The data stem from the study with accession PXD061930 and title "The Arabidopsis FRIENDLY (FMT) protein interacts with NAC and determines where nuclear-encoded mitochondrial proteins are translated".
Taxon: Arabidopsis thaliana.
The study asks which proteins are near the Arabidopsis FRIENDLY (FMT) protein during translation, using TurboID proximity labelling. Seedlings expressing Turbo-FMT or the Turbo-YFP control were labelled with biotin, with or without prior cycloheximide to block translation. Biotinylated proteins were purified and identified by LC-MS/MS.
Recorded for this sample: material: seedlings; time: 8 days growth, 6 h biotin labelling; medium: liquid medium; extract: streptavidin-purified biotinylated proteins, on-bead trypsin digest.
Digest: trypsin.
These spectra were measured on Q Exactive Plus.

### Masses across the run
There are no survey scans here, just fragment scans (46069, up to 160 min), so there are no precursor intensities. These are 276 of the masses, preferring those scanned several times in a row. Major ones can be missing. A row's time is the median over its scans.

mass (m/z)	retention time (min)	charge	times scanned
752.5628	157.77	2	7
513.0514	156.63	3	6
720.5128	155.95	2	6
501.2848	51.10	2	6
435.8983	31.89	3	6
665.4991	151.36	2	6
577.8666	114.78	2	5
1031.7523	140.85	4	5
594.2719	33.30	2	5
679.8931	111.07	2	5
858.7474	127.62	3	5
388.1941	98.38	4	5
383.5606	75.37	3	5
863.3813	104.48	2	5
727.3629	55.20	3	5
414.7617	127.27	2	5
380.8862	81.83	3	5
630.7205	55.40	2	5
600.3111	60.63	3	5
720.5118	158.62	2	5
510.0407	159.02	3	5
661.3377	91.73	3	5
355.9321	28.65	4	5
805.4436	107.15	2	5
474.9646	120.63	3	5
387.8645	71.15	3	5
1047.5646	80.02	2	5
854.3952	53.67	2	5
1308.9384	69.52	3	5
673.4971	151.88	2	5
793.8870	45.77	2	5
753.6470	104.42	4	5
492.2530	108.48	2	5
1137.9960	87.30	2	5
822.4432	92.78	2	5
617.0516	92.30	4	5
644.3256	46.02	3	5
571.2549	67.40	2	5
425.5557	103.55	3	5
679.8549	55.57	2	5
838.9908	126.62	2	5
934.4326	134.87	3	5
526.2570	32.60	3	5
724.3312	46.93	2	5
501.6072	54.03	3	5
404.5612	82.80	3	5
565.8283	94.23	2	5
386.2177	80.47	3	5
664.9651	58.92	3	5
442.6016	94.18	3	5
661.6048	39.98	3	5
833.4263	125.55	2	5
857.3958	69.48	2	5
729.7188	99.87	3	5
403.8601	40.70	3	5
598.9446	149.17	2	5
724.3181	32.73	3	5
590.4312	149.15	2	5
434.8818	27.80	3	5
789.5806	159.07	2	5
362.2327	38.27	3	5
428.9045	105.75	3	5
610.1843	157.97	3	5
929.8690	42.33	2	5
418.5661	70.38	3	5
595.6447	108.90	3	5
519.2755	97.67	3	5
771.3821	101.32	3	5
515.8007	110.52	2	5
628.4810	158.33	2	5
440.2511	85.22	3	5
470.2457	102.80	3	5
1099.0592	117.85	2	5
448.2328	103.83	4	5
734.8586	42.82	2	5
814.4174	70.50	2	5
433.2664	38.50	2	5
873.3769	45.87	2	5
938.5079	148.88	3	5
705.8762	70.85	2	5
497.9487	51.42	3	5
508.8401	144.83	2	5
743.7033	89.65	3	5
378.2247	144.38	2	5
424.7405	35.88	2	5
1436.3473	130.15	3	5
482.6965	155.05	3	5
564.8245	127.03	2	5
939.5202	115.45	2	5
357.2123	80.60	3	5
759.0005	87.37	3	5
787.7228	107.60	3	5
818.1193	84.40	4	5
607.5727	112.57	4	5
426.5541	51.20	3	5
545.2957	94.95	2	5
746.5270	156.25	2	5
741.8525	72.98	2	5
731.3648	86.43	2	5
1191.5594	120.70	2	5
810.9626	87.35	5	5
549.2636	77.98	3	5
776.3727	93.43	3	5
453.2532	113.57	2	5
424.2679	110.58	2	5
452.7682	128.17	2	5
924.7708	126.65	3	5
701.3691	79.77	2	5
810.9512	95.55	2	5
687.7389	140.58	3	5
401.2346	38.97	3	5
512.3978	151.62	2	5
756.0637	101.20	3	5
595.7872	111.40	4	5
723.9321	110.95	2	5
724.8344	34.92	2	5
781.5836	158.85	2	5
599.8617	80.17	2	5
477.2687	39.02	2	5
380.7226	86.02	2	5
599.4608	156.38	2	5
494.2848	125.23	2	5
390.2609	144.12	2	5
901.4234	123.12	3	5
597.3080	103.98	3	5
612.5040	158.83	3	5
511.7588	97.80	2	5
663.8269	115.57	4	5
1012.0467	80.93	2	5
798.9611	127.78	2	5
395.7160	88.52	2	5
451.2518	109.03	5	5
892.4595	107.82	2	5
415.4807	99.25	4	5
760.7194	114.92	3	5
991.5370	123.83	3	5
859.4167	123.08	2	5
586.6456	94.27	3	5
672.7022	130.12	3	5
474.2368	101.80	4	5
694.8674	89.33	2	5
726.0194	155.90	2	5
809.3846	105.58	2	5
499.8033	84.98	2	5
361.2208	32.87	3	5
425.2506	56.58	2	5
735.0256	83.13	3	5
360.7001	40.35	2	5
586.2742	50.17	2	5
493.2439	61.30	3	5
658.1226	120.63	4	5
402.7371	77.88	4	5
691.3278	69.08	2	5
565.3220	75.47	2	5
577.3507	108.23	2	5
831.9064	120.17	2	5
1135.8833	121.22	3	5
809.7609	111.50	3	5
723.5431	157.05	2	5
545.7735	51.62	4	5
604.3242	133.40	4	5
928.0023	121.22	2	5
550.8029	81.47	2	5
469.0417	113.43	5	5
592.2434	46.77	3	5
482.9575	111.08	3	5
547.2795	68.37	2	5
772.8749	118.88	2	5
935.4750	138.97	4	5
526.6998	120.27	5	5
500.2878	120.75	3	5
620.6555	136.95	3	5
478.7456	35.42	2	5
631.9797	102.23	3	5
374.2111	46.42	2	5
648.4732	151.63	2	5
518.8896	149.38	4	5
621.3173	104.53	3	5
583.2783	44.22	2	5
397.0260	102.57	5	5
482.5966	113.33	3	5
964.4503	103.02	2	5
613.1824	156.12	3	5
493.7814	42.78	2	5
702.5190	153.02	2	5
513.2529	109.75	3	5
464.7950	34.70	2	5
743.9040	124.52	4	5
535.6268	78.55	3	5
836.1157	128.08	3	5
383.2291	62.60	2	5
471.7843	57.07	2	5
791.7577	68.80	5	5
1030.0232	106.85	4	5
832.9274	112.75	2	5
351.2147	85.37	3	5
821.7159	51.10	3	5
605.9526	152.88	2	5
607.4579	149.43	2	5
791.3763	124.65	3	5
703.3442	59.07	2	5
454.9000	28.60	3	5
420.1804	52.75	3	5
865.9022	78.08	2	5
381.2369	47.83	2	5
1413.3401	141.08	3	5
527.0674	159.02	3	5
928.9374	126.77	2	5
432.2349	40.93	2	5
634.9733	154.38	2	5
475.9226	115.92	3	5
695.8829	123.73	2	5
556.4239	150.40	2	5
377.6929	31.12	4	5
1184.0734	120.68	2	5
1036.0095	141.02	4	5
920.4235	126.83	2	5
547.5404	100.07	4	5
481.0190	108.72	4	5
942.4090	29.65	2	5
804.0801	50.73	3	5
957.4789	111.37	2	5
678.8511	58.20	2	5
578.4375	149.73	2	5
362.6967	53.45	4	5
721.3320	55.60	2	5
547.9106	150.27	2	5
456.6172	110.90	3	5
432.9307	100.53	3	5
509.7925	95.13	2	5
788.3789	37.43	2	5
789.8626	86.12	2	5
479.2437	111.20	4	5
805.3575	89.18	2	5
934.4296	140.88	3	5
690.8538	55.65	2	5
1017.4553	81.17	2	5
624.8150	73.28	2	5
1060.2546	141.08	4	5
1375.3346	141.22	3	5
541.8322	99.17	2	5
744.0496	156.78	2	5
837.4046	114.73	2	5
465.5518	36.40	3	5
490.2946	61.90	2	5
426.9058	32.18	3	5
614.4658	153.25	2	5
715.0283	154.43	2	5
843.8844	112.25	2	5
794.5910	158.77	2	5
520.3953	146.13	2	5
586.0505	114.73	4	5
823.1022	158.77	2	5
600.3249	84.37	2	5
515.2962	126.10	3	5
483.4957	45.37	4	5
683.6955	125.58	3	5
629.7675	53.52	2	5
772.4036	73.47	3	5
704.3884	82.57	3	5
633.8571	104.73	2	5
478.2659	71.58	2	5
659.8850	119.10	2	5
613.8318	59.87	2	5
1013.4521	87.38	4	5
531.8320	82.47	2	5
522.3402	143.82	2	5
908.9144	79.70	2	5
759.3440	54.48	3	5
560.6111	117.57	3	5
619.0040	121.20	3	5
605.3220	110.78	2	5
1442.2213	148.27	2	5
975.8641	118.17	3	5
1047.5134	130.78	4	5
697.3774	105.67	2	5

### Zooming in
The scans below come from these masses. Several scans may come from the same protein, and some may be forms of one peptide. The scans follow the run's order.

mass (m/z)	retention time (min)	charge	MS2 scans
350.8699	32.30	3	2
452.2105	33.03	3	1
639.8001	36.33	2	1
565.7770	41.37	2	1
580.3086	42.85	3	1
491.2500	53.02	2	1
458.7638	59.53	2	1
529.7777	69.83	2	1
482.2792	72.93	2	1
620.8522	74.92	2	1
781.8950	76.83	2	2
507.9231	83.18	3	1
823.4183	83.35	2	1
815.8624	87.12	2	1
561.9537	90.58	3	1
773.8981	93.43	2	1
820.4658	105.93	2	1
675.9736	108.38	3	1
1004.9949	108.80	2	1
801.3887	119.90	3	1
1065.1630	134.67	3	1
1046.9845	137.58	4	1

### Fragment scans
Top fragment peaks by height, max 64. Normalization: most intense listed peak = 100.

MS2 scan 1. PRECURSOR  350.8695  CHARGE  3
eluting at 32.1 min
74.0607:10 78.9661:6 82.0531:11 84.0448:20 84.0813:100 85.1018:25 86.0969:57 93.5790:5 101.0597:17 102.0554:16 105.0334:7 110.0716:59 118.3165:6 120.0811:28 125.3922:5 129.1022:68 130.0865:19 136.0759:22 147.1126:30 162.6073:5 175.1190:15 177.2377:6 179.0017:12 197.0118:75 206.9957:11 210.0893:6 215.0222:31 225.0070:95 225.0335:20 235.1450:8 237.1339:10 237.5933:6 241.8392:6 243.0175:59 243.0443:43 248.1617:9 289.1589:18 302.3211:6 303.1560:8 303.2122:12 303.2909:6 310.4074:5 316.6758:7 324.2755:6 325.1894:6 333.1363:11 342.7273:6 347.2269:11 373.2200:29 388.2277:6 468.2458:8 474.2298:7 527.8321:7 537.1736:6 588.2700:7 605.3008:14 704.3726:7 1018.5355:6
Call: [Gln->pyro-Glu]-QKEVHVVTK 95%
Protein: hypothetical protein (AXX17_At3g48390, A0A384LEC5)
Interpreted peaks: y1++ (74.0607), a1 (84.0448), imm. K-NH3 (84.0813), imm. E (102.0554), imm. H (110.0716), y1-H2O (129.1022), y1-NH3 (130.0865), y1 (147.1126), y2 (248.1617), b5++ (303.1560), y3 (347.2269), b4 (468.2458), b5-NH3 (588.2700), b5 (605.3008), b6 (704.3726)

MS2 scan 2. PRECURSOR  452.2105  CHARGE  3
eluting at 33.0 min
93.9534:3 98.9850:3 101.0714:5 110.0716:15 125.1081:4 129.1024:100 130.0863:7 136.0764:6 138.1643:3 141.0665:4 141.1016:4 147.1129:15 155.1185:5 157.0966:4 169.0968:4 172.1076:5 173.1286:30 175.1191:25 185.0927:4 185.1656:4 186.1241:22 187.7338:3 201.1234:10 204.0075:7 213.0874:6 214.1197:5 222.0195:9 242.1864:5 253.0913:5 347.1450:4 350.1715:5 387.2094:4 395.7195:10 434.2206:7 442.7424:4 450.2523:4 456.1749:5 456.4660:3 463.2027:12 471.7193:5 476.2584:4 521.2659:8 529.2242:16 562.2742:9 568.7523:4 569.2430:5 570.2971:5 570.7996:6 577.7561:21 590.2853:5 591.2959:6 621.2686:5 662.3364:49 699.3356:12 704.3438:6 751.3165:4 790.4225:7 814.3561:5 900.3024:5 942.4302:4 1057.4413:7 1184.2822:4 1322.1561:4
Call: LSPDQDHQQMR 99%
Protein: Regulator of Vps4 activity in the MVB pathway protein (ISTL1, F4HUX0)
Interpreted peaks: imm. Q (101.0714), imm. H (110.0716), a2 (173.1286), y1 (175.1191), b2 (201.1234), y5++ (350.1715), y3 (434.2206), int. PDQD (456.1749), y7-NH3++ (463.2027), y7++ (471.7193), y8++ (529.2242), y4 (562.2742), y9-H2O++ (568.7523), y9-NH3++ (569.2430), y9++ (577.7561), y10++ (621.2686), y5 (699.3356), y6 (814.3561), y7 (942.4302), y8 (1057.4413)

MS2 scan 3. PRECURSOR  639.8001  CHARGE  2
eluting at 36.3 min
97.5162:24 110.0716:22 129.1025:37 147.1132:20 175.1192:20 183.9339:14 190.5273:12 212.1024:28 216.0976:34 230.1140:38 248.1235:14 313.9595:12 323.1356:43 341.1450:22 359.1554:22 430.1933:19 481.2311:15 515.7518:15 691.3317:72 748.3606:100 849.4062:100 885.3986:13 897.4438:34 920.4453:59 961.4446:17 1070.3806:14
Call: [Acetyl]-STQATGPSSTSGR 90%
Protein: CBS domain-containing protein CBSCBSPB3 (CBSCBSPB3, Q9LF97)
Interpreted peaks: y1 (175.1192), int. TQ-H2O (212.1024), int. TQ (230.1140), b3-H2O (341.1450), b3 (359.1554), b4 (430.1933), y11-H2O++ (515.7518), y7 (691.3317), y8 (748.3606), y9 (849.4062), y10 (920.4453)

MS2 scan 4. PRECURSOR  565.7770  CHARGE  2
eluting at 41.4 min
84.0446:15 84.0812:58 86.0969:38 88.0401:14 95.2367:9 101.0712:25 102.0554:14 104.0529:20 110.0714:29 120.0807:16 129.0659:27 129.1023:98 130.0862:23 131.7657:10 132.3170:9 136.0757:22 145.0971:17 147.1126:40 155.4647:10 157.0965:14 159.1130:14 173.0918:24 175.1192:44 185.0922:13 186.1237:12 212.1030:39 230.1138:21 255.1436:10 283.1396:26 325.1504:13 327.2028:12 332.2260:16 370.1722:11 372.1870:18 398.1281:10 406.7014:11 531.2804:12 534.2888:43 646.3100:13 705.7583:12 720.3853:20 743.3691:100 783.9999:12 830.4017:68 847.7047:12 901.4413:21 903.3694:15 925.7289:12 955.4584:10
Call: GATASPDDQLR 99%
Protein: Probable plastid-lipid-associated protein 4, chloroplastic (PAP4, Q9LU85)
Interpreted peaks: imm. Q-NH3 (84.0446), imm. L/I (86.0969), imm. D (88.0401), a2 (101.0712), b2 (129.0659), int. AT-CO (145.0971), int. SP-CO (157.0965), int. AT (173.0918), y1 (175.1192), int. SP (185.0922), b3-H2O (212.1030), b3 (230.1138), b4-H2O (283.1396), b5-H2O (370.1722), y6++ (372.1870), y7-H2O++ (406.7014), y5 (646.3100), y6 (743.3691), y7 (830.4017), y8 (901.4413)

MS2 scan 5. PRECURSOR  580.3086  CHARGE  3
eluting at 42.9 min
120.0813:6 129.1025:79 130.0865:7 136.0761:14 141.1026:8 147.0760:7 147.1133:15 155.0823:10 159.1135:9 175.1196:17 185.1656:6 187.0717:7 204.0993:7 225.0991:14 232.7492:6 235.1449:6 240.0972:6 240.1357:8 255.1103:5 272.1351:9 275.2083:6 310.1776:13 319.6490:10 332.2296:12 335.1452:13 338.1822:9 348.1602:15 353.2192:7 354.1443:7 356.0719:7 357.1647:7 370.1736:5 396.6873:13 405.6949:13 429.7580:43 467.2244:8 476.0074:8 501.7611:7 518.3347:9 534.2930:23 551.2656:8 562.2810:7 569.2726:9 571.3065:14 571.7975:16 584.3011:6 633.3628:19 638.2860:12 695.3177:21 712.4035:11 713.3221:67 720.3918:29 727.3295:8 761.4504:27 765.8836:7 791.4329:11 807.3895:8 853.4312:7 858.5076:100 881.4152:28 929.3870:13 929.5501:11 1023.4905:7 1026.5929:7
Call: HSISSGSGPAPGSVSGVKK 99%
Protein: Uncharacterized protein (AXX17_At5g23830, A0A178UDV0)
Interpreted peaks: y1-H2O (129.1025), y1-NH3 (130.0865), y1 (147.1133), int. GP (155.0823), b2 (225.0991), y2 (275.2083), b7-H2O++ (319.6490), b3 (338.1822), b8-H2O++ (348.1602), b8++ (357.1647), b9-H2O++ (396.6873), b9++ (405.6949), y9++ (429.7580), y5 (518.3347), b6-H2O (551.2656), b6 (569.2726), b7-H2O (638.2860), b8-H2O (695.3177), b8 (713.3221), y8 (761.4504), y9 (858.5076), b10 (881.4152), y10 (929.5501), y11 (1026.5929)

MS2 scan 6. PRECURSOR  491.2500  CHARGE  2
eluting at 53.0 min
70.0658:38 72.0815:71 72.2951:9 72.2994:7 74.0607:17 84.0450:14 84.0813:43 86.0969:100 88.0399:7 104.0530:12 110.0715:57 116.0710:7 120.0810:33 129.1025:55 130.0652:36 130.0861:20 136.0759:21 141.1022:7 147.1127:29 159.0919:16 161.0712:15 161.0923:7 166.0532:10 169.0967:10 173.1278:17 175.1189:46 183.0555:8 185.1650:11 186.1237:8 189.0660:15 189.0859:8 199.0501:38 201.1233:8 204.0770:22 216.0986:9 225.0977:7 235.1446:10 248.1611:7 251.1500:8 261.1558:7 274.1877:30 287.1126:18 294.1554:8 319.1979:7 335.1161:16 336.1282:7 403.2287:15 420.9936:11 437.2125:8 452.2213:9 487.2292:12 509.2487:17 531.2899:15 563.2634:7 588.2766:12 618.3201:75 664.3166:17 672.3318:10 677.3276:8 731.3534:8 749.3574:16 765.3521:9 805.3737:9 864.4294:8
Call: none found

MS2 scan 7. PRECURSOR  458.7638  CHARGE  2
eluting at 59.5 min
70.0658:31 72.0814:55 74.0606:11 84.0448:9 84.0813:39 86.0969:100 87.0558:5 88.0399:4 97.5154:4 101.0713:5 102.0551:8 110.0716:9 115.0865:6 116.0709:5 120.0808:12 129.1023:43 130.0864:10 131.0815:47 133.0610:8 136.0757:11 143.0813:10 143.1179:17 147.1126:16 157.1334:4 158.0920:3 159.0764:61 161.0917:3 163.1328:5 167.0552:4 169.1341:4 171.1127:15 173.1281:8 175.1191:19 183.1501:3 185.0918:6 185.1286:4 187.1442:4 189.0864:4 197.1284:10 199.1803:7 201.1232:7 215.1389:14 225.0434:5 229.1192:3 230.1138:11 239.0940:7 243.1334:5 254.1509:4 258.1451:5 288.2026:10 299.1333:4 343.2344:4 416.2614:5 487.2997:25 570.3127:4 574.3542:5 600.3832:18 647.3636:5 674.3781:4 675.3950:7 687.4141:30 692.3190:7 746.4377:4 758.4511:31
Call: SAASLAQLR 99%
Protein: Regulator of Vps4 activity in the MVB pathway protein (ISTL1, F4HUX0)
Interpreted peaks: imm. Q-NH3 (84.0448), imm. L/I (86.0969), imm. Q (101.0713), int. AA-CO (115.0865), a2 (131.0815), int. AA (143.0813), int. LA-CO (157.1334), y1-NH3 (158.0920), b2 (159.0764), int. SL-CO (173.1281), y1 (175.1191), int. LA (185.1286), int. SL (201.1232), b3 (230.1138), y2 (288.2026), b4-H2O (299.1333), y3 (416.2614), y4 (487.2997), y5 (600.3832), y6 (687.4141), y7 (758.4511)

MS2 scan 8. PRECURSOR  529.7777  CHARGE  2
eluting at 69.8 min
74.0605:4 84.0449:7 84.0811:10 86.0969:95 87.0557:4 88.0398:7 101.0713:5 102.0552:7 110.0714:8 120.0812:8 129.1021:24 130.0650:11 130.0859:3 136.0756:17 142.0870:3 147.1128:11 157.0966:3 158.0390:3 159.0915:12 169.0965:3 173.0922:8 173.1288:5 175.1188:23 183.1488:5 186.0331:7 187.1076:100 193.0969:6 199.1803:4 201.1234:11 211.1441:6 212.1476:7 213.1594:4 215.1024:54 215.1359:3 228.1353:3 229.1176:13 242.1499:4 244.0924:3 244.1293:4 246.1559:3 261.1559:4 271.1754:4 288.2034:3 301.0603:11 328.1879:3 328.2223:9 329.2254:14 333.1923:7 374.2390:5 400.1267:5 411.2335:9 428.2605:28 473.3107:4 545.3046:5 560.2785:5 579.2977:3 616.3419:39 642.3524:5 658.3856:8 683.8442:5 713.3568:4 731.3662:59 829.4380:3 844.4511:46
Call: DVLDSTPGVR 99%
Protein: Katanin p60 ATPase-containing subunit A1 (AAA1, Q9SEX2)
Interpreted peaks: imm. T (74.0605), imm. L/I (86.0969), a1 (88.0398), int. GV-CO (129.1021), int. GV (157.0966), y1 (175.1188), a2 (187.1076), int. LD-CO (201.1234), int. VL (213.1594), b2 (215.1024), int. LD (229.1176), b3 (328.1879), y4-NH3 (411.2335), y4 (428.2605), y6 (616.3419), y7-H2O (713.3568), y7 (731.3662), y8 (844.4511)

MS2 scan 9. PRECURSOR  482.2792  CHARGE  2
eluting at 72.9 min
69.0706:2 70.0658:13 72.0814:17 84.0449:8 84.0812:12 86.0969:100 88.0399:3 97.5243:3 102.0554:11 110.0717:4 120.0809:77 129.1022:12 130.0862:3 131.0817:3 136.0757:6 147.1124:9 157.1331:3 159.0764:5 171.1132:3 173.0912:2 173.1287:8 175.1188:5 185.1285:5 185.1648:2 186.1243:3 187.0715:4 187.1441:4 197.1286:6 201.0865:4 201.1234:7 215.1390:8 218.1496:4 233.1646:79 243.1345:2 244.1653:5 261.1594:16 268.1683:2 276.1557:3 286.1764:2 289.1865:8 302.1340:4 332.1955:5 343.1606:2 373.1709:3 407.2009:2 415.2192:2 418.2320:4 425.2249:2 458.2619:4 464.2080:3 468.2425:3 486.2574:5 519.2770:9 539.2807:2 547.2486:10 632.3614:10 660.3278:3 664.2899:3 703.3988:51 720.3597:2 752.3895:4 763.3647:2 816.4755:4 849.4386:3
Call: FIALTEAAK 99%
Protein: Vacuolar protein sorting-associated protein 53 A (VPS53, Q0WQF4)
Interpreted peaks: imm. E-H2O (84.0449), imm. K-NH3 (84.0812), imm. L/I (86.0969), imm. E (102.0554), imm. F (120.0809), y1-H2O (129.1022), y1-NH3 (130.0862), y1 (147.1124), int. IA-CO (157.1331), int. EA-CO (173.0912), int. IA (185.1285), int. LT-CO (187.1441), int. LT-H2O (197.1286), int. EA (201.0865), y2-NH3 (201.1234), int. LT (215.1390), y2 (218.1496), a2 (233.1646), b2 (261.1594), int. ALT (286.1764), y3 (289.1865), int. TEA (302.1340), b3 (332.1955), int. TEAA (373.1709), int. ALTE (415.2192), y4 (418.2320), y5 (519.2770), y6 (632.3614), y7 (703.3988), y8 (816.4755)

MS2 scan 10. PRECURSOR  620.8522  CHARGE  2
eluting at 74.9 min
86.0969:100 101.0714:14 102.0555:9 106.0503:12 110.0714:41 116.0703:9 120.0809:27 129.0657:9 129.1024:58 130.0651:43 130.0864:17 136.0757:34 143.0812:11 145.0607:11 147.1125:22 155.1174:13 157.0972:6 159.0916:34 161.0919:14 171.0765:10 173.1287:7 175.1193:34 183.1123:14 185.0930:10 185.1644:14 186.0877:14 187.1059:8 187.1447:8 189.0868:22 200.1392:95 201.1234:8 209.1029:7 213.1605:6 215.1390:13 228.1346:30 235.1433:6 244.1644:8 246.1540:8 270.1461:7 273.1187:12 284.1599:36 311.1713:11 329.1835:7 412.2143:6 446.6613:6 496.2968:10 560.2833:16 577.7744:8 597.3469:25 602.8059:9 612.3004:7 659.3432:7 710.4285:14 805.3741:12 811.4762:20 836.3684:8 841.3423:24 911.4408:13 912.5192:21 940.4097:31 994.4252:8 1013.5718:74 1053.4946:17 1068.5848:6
Call: NITTTITALHR 99%
Protein: Vacuolar protein sorting-associated protein 53 A (VPS53, Q0WQF4)
Interpreted peaks: imm. L/I (86.0969), imm. H (110.0714), y1 (175.1193), a2 (200.1392), b2 (228.1346), b3-H2O (311.1713), b3 (329.1835), b4-H2O (412.2143), y4 (496.2968), y5 (597.3469), y6 (710.4285), y7 (811.4762), y8 (912.5192), y9 (1013.5718)

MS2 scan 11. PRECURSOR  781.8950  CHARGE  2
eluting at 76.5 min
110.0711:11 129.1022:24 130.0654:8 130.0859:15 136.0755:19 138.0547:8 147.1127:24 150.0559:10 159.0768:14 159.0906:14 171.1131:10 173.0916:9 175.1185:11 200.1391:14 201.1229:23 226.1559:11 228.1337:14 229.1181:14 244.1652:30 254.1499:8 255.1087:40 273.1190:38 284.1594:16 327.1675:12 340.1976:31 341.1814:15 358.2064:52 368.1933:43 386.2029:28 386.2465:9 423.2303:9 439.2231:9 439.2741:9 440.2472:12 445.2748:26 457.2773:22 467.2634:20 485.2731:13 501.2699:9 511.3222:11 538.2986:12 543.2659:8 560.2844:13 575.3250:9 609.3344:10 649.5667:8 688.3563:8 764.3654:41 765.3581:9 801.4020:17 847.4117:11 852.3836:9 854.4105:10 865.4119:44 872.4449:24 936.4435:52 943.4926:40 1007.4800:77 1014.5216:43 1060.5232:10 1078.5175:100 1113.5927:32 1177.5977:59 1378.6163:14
Call: GGTGIVAAATGM[Oxidation]DGQIK 99%
Protein: Vacuolar protein sorting-associated protein 53 A (VPS53, Q0WQF4)
Interpreted peaks: y1-H2O (129.1022), y1-NH3 (130.0859), y1 (147.1127), int. GT (159.0768), int. GI (171.1131), int. AT (173.0916), b4-H2O (255.1087), b4 (273.1190), a5 (358.2064), b5-H2O (368.1933), b5 (386.2029), y4 (445.2748), a6 (457.2773), b6-H2O (467.2634), b6 (485.2731), b7-H2O (538.2986), b8-H2O (609.3344), y7 (764.3654), y8 (865.4119), y9-CH4SO (872.4449), y9 (936.4435), y10 (1007.4800), y11-CH4SO (1014.5216), y11 (1078.5175), y12-CH4SO (1113.5927)

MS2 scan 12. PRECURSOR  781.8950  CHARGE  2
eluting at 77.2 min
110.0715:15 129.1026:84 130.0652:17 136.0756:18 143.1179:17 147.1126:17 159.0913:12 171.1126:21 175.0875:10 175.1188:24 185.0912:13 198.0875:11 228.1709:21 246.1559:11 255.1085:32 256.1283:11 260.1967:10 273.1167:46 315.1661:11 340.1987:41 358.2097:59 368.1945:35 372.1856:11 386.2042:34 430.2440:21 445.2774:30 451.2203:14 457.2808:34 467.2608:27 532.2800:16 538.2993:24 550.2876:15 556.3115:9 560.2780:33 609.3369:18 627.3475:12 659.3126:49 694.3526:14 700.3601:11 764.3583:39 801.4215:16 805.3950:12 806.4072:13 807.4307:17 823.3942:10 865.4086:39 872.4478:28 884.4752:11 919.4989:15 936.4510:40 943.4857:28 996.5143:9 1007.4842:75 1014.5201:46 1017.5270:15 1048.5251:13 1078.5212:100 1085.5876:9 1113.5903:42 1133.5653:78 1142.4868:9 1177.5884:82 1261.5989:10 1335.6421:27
The same precursor as scan 11. The peaks in common include scan 11's b5, y1, y4, y7, y8, y9, y10 and y11.
Call: GGTGIVAAATGM[Oxidation]DGQIK 99%
Protein: Vacuolar protein sorting-associated protein 53 A (VPS53, Q0WQF4)
Interpreted peaks: y1-H2O (129.1026), int. GI-CO (143.1179), y1 (147.1126), int. GI (171.1126), b3-H2O (198.0875), b4-H2O (255.1085), y2 (260.1967), b4 (273.1167), int. AAAT (315.1661), a5 (358.2097), b5-H2O (368.1945), b5 (386.2042), y4 (445.2774), b6-H2O (467.2608), b7-H2O (538.2993), b7 (556.3115), b8-H2O (609.3369), b8 (627.3475), y7-CH4SO (700.3601), y7 (764.3583), y8 (865.4086), y9-CH4SO (872.4478), y9 (936.4510), y10-CH4SO (943.4857), y10 (1007.4842), y11-CH4SO (1014.5201), y11 (1078.5212), y12-CH4SO (1113.5903), y12 (1177.5884)

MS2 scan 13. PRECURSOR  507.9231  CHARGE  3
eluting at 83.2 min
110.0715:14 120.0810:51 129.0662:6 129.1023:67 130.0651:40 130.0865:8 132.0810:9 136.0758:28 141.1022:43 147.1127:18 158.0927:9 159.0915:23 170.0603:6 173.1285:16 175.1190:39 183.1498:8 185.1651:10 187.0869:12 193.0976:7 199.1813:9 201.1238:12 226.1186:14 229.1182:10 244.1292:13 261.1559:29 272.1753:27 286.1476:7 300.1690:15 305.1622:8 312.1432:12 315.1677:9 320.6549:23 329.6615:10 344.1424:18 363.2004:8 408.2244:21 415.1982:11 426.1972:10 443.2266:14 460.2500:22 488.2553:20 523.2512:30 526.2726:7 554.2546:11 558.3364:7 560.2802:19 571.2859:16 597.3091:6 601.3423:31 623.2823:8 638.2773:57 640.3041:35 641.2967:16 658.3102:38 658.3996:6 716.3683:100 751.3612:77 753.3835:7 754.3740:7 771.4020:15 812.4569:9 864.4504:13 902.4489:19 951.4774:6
Call: KADQQSILDDFNK 99%
Protein: Vacuolar protein sorting-associated protein 53 A (VPS53, Q0WQF4)
Interpreted peaks: imm. F (120.0810), y1-H2O (129.1023), y1-NH3 (130.0865), y1 (147.1127), int. SI-CO (173.1285), int. SI (201.1238), int. LD (229.1182), y2-NH3 (244.1292), y2 (261.1559), b5++ (286.1476), b3 (315.1677), b6-H2O++ (320.6549), b6++ (329.6615), int. LDD (344.1424), y3 (408.2244), b4-NH3 (426.1972), b4 (443.2266), y4 (523.2512), b5-NH3 (554.2546), b5 (571.2859), y5 (638.2773), b6-H2O (640.3041), b6-NH3 (641.2967), b6 (658.3102), y6 (751.3612), b7-H2O (753.3835), b7-NH3 (754.3740), b7 (771.4020), y7 (864.4504), y8 (951.4774)

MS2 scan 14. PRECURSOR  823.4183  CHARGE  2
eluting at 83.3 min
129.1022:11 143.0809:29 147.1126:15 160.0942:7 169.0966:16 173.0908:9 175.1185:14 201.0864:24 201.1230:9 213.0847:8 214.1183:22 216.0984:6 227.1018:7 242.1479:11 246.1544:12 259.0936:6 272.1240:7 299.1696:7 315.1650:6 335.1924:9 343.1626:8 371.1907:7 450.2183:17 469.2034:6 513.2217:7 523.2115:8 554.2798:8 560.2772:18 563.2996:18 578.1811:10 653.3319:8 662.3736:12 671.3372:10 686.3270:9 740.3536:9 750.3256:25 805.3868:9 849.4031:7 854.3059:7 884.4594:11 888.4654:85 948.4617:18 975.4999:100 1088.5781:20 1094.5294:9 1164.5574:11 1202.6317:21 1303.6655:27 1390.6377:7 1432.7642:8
Call: AAAETNLSPEVLDSTK 99%
Protein: Scar-like domain-containing protein WAVE 5 (WAVE5, Q5XPK0)
Interpreted peaks: y1-H2O (129.1022), b2 (143.0809), y1 (147.1126), int. AE-CO (173.0908), int. AE (201.0864), int. LS (201.1230), b3 (214.1183), int. TN (216.0984), int. PE (227.1018), int. AAE (272.1240), a4 (315.1650), y3 (335.1924), b4 (343.1626), y4 (450.2183), int. PEVLD (554.2798), y5 (563.2996), b7-H2O (653.3319), y6 (662.3736), b7 (671.3372), b8-H2O (740.3536), y8 (888.4654), y9 (975.4999), y10 (1088.5781), y11 (1202.6317), y12 (1303.6655)

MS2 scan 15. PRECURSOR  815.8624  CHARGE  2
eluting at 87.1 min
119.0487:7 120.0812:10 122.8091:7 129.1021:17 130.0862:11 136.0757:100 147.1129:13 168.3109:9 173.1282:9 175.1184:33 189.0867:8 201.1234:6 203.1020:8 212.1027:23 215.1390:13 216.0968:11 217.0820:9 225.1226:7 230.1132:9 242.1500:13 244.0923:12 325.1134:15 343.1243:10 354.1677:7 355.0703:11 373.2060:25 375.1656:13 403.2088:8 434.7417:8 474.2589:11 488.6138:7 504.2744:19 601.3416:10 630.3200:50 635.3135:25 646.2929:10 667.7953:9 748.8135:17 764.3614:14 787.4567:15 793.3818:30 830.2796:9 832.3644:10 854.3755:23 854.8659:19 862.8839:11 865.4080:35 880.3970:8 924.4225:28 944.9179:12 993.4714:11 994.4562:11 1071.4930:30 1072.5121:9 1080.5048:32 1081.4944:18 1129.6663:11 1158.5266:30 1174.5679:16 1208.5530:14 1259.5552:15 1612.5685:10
Call: GGEQTSFMYPSGVDR 99%
Protein: Mitogen-activated protein kinase 9 (MPK9, Q9LV37)
Interpreted peaks: imm. F (120.0812), imm. Y (136.0757), y1 (175.1184), a3 (216.0968), b3 (244.0923), y6 (630.3200), y7 (793.3818), y8 (924.4225), y9 (1071.4930), y10 (1158.5266)

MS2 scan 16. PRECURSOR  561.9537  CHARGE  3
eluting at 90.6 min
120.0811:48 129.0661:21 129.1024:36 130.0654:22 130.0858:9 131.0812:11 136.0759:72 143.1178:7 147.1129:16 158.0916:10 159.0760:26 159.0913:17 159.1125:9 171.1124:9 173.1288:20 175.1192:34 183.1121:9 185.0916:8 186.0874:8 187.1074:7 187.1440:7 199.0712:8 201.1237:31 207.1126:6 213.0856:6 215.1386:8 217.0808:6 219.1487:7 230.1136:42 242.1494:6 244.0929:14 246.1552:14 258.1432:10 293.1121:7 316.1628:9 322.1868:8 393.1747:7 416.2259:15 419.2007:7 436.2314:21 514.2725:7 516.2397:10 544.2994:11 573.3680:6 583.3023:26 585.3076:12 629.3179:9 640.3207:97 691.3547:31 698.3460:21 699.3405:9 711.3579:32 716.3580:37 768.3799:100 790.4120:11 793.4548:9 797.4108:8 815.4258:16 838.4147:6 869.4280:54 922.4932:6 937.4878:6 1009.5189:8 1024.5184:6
Call: TGNKDLSVTGAGFNFR 99%
Protein: Vacuolar protein sorting-associated protein 53 A (VPS53, Q0WQF4)
Interpreted peaks: imm. F (120.0811), int. GA (129.0661), a2 (131.0812), y1-NH3 (158.0916), b2 (159.0760), int. SV-CO (159.1125), int. LS-CO (173.1288), y1 (175.1192), int. LS-H2O (183.1121), int. GAG (186.0874), int. SV (187.1074), int. LS (201.1237), int. TGA (230.1136), int. VTG (258.1432), y2 (322.1868), y3-NH3 (419.2007), y3 (436.2314), b5 (516.2397), y4 (583.3023), y5 (640.3207), b7-H2O (698.3460), y6 (711.3579), b7 (716.3580), y7 (768.3799), b8-H2O (797.4108), b8 (815.4258), y8 (869.4280)

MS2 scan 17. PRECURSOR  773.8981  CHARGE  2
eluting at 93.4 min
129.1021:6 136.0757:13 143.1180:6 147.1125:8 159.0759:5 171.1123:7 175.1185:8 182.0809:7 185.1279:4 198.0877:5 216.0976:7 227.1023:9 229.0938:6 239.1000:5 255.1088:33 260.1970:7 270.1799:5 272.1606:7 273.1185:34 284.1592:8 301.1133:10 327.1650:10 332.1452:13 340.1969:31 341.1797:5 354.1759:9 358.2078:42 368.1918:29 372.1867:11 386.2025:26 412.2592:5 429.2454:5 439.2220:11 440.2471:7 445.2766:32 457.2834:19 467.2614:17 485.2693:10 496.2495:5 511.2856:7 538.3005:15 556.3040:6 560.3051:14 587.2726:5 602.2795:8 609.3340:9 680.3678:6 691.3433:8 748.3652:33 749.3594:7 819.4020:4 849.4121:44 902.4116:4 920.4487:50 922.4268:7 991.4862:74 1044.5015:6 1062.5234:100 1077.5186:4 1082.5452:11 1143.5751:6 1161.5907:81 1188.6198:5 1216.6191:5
Against scan 11, this peptide measures about 15.99 Da lighter. Recurring here: that scan's b4, b5, b6, y1 and y4. Moved by the same mass: scan 11's y7 to 748.3652, y8 to 849.4121, y9 to 920.4487, y10 to 991.4862, y11 to 1062.5234.
Call: GGTGIVAAATGMDGQIK 99%
Protein: Vacuolar protein sorting-associated protein 53 A (VPS53, Q0WQF4)
Interpreted peaks: y1-H2O (129.1021), int. GI-CO (143.1180), y1 (147.1125), int. GT (159.0759), int. GI (171.1123), b3-H2O (198.0877), b3 (216.0976), b4-H2O (255.1088), y2 (260.1970), int. GIV (270.1799), int. TGI (272.1606), b4 (273.1185), int. DGQ (301.1133), a5 (358.2078), b5-H2O (368.1918), b5 (386.2025), y4 (445.2766), b6-H2O (467.2614), b6 (485.2693), y10++ (496.2495), b7-H2O (538.3005), b7 (556.3040), y5 (560.3051), b8-H2O (609.3340), b9-H2O (680.3678), y6 (691.3433), y7 (748.3652), y8 (849.4121), y9 (920.4487), y10 (991.4862), y11 (1062.5234), y12-H2O (1143.5751), y12 (1161.5907)

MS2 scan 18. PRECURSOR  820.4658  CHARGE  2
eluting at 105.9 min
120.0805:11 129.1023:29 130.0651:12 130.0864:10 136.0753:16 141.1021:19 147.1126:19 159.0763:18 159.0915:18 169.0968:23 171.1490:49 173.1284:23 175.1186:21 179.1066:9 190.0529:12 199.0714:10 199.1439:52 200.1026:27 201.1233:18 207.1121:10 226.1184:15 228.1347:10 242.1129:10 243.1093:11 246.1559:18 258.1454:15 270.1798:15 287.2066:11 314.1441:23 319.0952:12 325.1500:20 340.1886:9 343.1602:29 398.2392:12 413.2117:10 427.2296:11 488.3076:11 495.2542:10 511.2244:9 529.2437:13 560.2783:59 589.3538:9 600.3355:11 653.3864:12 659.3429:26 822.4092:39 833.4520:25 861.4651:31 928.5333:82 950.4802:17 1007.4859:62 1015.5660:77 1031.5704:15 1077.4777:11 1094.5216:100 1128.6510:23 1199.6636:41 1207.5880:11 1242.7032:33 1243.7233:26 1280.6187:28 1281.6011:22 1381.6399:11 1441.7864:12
Call: VVAQNLSPELTLVEK 99%
Protein: CBS domain-containing protein CBSCBSPB3 (CBSCBSPB3, Q9LF97) (or a close relative)
Interpreted peaks: y1-H2O (129.1023), y1-NH3 (130.0864), y1 (147.1126), a2 (171.1490), b2 (199.1439), y2-H2O (258.1454), b3 (270.1798), int. AQN (314.1441), int. PEL (340.1886), b4 (398.2392), int. VAQN (413.2117), int. AQNL (427.2296), y4 (488.3076), b5-NH3 (495.2542), y5 (589.3538), int. PELTLV (653.3864), y8 (928.5333), y9 (1015.5660), y10 (1128.6510), y11 (1242.7032), y13 (1441.7864)

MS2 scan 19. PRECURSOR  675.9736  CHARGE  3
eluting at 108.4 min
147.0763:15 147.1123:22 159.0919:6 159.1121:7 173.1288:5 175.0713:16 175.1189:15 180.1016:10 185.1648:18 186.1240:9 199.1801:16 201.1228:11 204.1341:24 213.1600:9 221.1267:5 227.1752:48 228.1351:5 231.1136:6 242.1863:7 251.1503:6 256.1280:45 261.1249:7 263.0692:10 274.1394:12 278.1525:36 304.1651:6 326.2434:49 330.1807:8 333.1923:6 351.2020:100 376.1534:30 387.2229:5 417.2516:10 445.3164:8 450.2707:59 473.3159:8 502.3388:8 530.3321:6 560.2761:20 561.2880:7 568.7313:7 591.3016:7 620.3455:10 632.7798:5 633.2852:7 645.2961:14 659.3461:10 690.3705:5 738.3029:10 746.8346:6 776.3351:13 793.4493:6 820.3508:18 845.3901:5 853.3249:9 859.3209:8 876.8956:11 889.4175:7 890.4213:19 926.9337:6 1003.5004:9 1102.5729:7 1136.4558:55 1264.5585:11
Call: SSVLM[Oxidation]DIKPWDDETDMK 99%
Protein: Elongation factor 1-delta 2 (At2g18110, Q9SI20)
Interpreted peaks: a2 (147.0763), y1 (147.1123), imm. W (159.0919), b2 (175.0713), b3-H2O (256.1280), y2-NH3 (261.1249), b3 (274.1394), y2 (278.1525), y3-NH3 (376.1534), b4 (387.2229), y9++ (568.7313), y10++ (632.7798), y10++ isotope (633.2852), y6 (738.3029), y12++ (746.8346), y13++ (820.3508), y7 (853.3249), y14++ (876.8956), y9 (1136.4558), y10 (1264.5585)

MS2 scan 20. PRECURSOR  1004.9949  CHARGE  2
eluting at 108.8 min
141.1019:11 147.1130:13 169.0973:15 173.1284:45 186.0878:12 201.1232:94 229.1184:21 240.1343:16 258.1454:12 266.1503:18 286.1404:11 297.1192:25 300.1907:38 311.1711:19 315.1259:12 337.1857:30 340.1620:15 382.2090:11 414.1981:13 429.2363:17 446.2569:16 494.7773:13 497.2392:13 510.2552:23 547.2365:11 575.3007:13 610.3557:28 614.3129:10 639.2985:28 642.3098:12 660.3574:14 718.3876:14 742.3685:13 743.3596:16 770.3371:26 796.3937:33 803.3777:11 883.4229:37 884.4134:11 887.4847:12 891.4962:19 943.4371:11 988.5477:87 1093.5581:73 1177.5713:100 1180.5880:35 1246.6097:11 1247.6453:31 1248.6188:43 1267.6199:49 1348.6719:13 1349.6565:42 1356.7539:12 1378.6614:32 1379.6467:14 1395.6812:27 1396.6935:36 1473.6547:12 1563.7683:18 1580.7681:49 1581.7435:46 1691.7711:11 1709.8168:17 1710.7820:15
Call: TVVEGQQSSPILMESFEK 99%
Protein: Regulator of Vps4 activity in the MVB pathway protein (ISTL1, F4HUX0)
Interpreted peaks: y1 (147.1130), a2 (173.1284), int. GQ (186.0878), b2 (201.1232), int. VE (229.1184), y2-H2O (258.1454), int. VEG (286.1404), b3 (300.1907), int. VEGQ (414.1981), b4 (429.2363), y4 (510.2552), b6 (614.3129), y5 (639.2985), b7 (742.3685), y6 (770.3371), y7 (883.4229), y9 (1093.5581), y10 (1180.5880), y11 (1267.6199), y12-NH3 (1378.6614), y12 (1395.6812), y12 isotope (1396.6935), y14 (1580.7681), y15 (1709.8168)

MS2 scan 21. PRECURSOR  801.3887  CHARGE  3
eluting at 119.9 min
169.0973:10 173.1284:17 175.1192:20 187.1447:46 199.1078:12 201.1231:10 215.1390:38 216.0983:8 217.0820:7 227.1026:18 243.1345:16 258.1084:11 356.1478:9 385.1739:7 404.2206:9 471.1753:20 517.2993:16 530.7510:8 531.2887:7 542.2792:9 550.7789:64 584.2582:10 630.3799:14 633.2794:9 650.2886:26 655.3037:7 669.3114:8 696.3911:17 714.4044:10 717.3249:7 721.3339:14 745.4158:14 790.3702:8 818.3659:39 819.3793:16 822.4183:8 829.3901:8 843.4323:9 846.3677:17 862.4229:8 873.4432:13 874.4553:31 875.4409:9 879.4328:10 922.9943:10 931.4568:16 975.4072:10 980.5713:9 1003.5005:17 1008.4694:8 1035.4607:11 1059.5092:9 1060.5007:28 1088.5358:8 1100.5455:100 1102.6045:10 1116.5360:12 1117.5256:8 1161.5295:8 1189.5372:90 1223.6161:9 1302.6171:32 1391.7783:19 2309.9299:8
Call: TLESSHYLEELPEEDILQEK 99%
Protein: Scar-like domain-containing protein WAVE 5 (WAVE5, Q5XPK0)
Interpreted peaks: a2 (187.1447), int. PE-CO (199.1078), b2 (215.1390), int. ES (217.0820), int. PE (227.1026), int. LE (243.1345), int. QE (258.1084), int. PEE (356.1478), y3 (404.2206), int. PEED (471.1753), y4 (517.2993), b9++ (530.7510), y9++ (550.7789), int. PEEDI (584.2582), y5 (630.3799), b6 (655.3037), y6 (745.4158), a7 (790.3702), b7 (818.3659), b14++ (829.3901), y7 (874.4553), b8 (931.4568), y8 (1003.5005), b9 (1060.5007), y9 (1100.5455), b10 (1189.5372), b11 (1302.6171)

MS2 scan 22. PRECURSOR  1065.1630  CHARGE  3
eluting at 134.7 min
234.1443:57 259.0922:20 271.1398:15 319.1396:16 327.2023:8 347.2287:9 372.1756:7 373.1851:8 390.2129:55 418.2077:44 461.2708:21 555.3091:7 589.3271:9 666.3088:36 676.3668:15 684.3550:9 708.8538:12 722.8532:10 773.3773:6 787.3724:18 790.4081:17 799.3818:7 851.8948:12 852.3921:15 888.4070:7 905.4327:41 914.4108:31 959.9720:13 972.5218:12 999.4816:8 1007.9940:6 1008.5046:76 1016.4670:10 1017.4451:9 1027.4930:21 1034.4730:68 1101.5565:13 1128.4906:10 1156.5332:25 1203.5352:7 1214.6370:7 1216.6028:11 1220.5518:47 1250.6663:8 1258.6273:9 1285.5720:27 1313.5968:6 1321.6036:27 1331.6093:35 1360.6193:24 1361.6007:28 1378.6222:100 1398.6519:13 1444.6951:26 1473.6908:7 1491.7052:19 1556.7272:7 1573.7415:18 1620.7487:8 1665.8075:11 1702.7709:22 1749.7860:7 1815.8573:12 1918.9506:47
Call: FGGGVPTKDIEDDIEEIGTWEDNSQNISK 99%
Protein: Vacuolar protein sorting-associated protein 53 A (VPS53, Q0WQF4)
Interpreted peaks: y2 (234.1443), int. EE (259.0922), int. GGGV (271.1398), b4 (319.1396), int. PTK (327.2023), y3 (347.2287), int. IEE (372.1756), a5 (390.2129), b5 (418.2077), y4 (461.2708), int. PTKDI (555.3091), y5 (589.3271), b13++ (666.3088), y6 (676.3668), int. PTKDIE (684.3550), b14++ (722.8532), y7-NH3 (773.3773), b15++ (787.3724), y7 (790.4081), b16++ (851.8948), b16++ isotope (852.3921), y8-NH3 (888.4070), y8 (905.4327), b10 (972.5218), y9-H2O (1016.4670), y9-NH3 (1017.4451), y9 (1034.4730), b11 (1101.5565), y10-NH3 (1203.5352), y10 (1220.5518), b13-H2O (1313.5968), y11 (1321.6036), b13 (1331.6093), y12-H2O (1360.6193), y12-NH3 (1361.6007), y12 (1378.6222), b14 (1444.6951), y13-H2O (1473.6908), y13 (1491.7052), b15 (1573.7415), y14 (1620.7487), b16 (1702.7709), y15 (1749.7860), b17 (1815.8573)

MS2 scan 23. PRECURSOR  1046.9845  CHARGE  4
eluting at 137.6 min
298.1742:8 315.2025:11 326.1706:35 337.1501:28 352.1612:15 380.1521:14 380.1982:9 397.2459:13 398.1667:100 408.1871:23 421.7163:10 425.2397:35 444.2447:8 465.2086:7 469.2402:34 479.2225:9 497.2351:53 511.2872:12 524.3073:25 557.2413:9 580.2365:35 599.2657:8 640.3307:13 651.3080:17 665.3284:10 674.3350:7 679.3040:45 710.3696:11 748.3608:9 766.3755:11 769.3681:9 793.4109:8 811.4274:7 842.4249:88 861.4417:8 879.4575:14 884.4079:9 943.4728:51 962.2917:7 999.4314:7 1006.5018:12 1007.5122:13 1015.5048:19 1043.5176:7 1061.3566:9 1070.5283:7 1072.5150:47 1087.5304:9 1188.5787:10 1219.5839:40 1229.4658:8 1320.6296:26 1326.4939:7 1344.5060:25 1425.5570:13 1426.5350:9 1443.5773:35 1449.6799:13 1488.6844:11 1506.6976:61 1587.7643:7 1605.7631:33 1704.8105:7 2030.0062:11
Call: not identified

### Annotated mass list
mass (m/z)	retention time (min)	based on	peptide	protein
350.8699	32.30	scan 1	[Gln->pyro-Glu]-QKEVHVVTK	hypothetical protein (A0A384LEC5)
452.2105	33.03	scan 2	LSPDQDHQQMR	ISTL1
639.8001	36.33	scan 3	[Acetyl]-STQATGPSSTSGR	CBSCBSPB3
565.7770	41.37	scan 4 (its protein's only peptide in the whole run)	GATASPDDQLR	PAP4 (rests on one peptide)
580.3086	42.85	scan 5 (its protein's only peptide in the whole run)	HSISSGSGPAPGSVSGVKK	Uncharacterized protein (A0A178UDV0) (rests on one peptide)
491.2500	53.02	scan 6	unlabelled	-
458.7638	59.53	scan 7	SAASLAQLR	ISTL1
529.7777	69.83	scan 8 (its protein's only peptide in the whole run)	DVLDSTPGVR	AAA1 (rests on one peptide)
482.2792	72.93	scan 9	FIALTEAAK	VPS53
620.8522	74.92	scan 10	NITTTITALHR	VPS53
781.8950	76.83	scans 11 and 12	GGTGIVAAATGM[Oxidation]DGQIK	VPS53
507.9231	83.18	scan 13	KADQQSILDDFNK	VPS53
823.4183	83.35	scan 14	AAAETNLSPEVLDSTK	WAVE5
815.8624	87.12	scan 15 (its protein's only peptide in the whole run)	GGEQTSFMYPSGVDR	MPK9 (rests on one peptide)
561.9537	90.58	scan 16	TGNKDLSVTGAGFNFR	VPS53
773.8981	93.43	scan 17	GGTGIVAAATGMDGQIK	VPS53
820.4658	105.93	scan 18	VVAQNLSPELTLVEK	CBSCBSPB3 (or a close relative)
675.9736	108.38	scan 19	SSVLM[Oxidation]DIKPWDDETDMK	At2g18110
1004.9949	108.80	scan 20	TVVEGQQSSPILMESFEK	ISTL1
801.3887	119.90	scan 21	TLESSHYLEELPEEDILQEK	WAVE5
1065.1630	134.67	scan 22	FGGGVPTKDIEDDIEEIGTWEDNSQNISK	VPS53
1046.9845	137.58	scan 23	unlabelled	-

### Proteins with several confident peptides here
- Scans 2, 7 and 20: 3 peptides of Regulator of Vps4 activity in the MVB pathway protein (ISTL1, F4HUX0). These scans cover residues 336-353, 410-418 and 599-609 of its 649 residues.
- Scans 3 and 18: 2 peptides of CBS domain-containing protein CBSCBSPB3 (CBSCBSPB3, Q9LF97). These scans cover residues 2-14 and 286-300 of its 556 residues. 1 of the peptides could also come from a close relative.
- Scans 9, 10, 11, 12, 13, 16, 17 and 22: 6 peptides of Vacuolar protein sorting-associated protein 53 A (VPS53, Q0WQF4). These scans cover residues 103-113, 321-349, 374-389, 486-502, 732-744 and 807-815 of its 828 residues.
- Scans 14 and 21: 2 peptides of Scar-like domain-containing protein WAVE 5 (WAVE5, Q5XPK0). These scans cover residues 755-774 and 786-801 of its 2028 residues.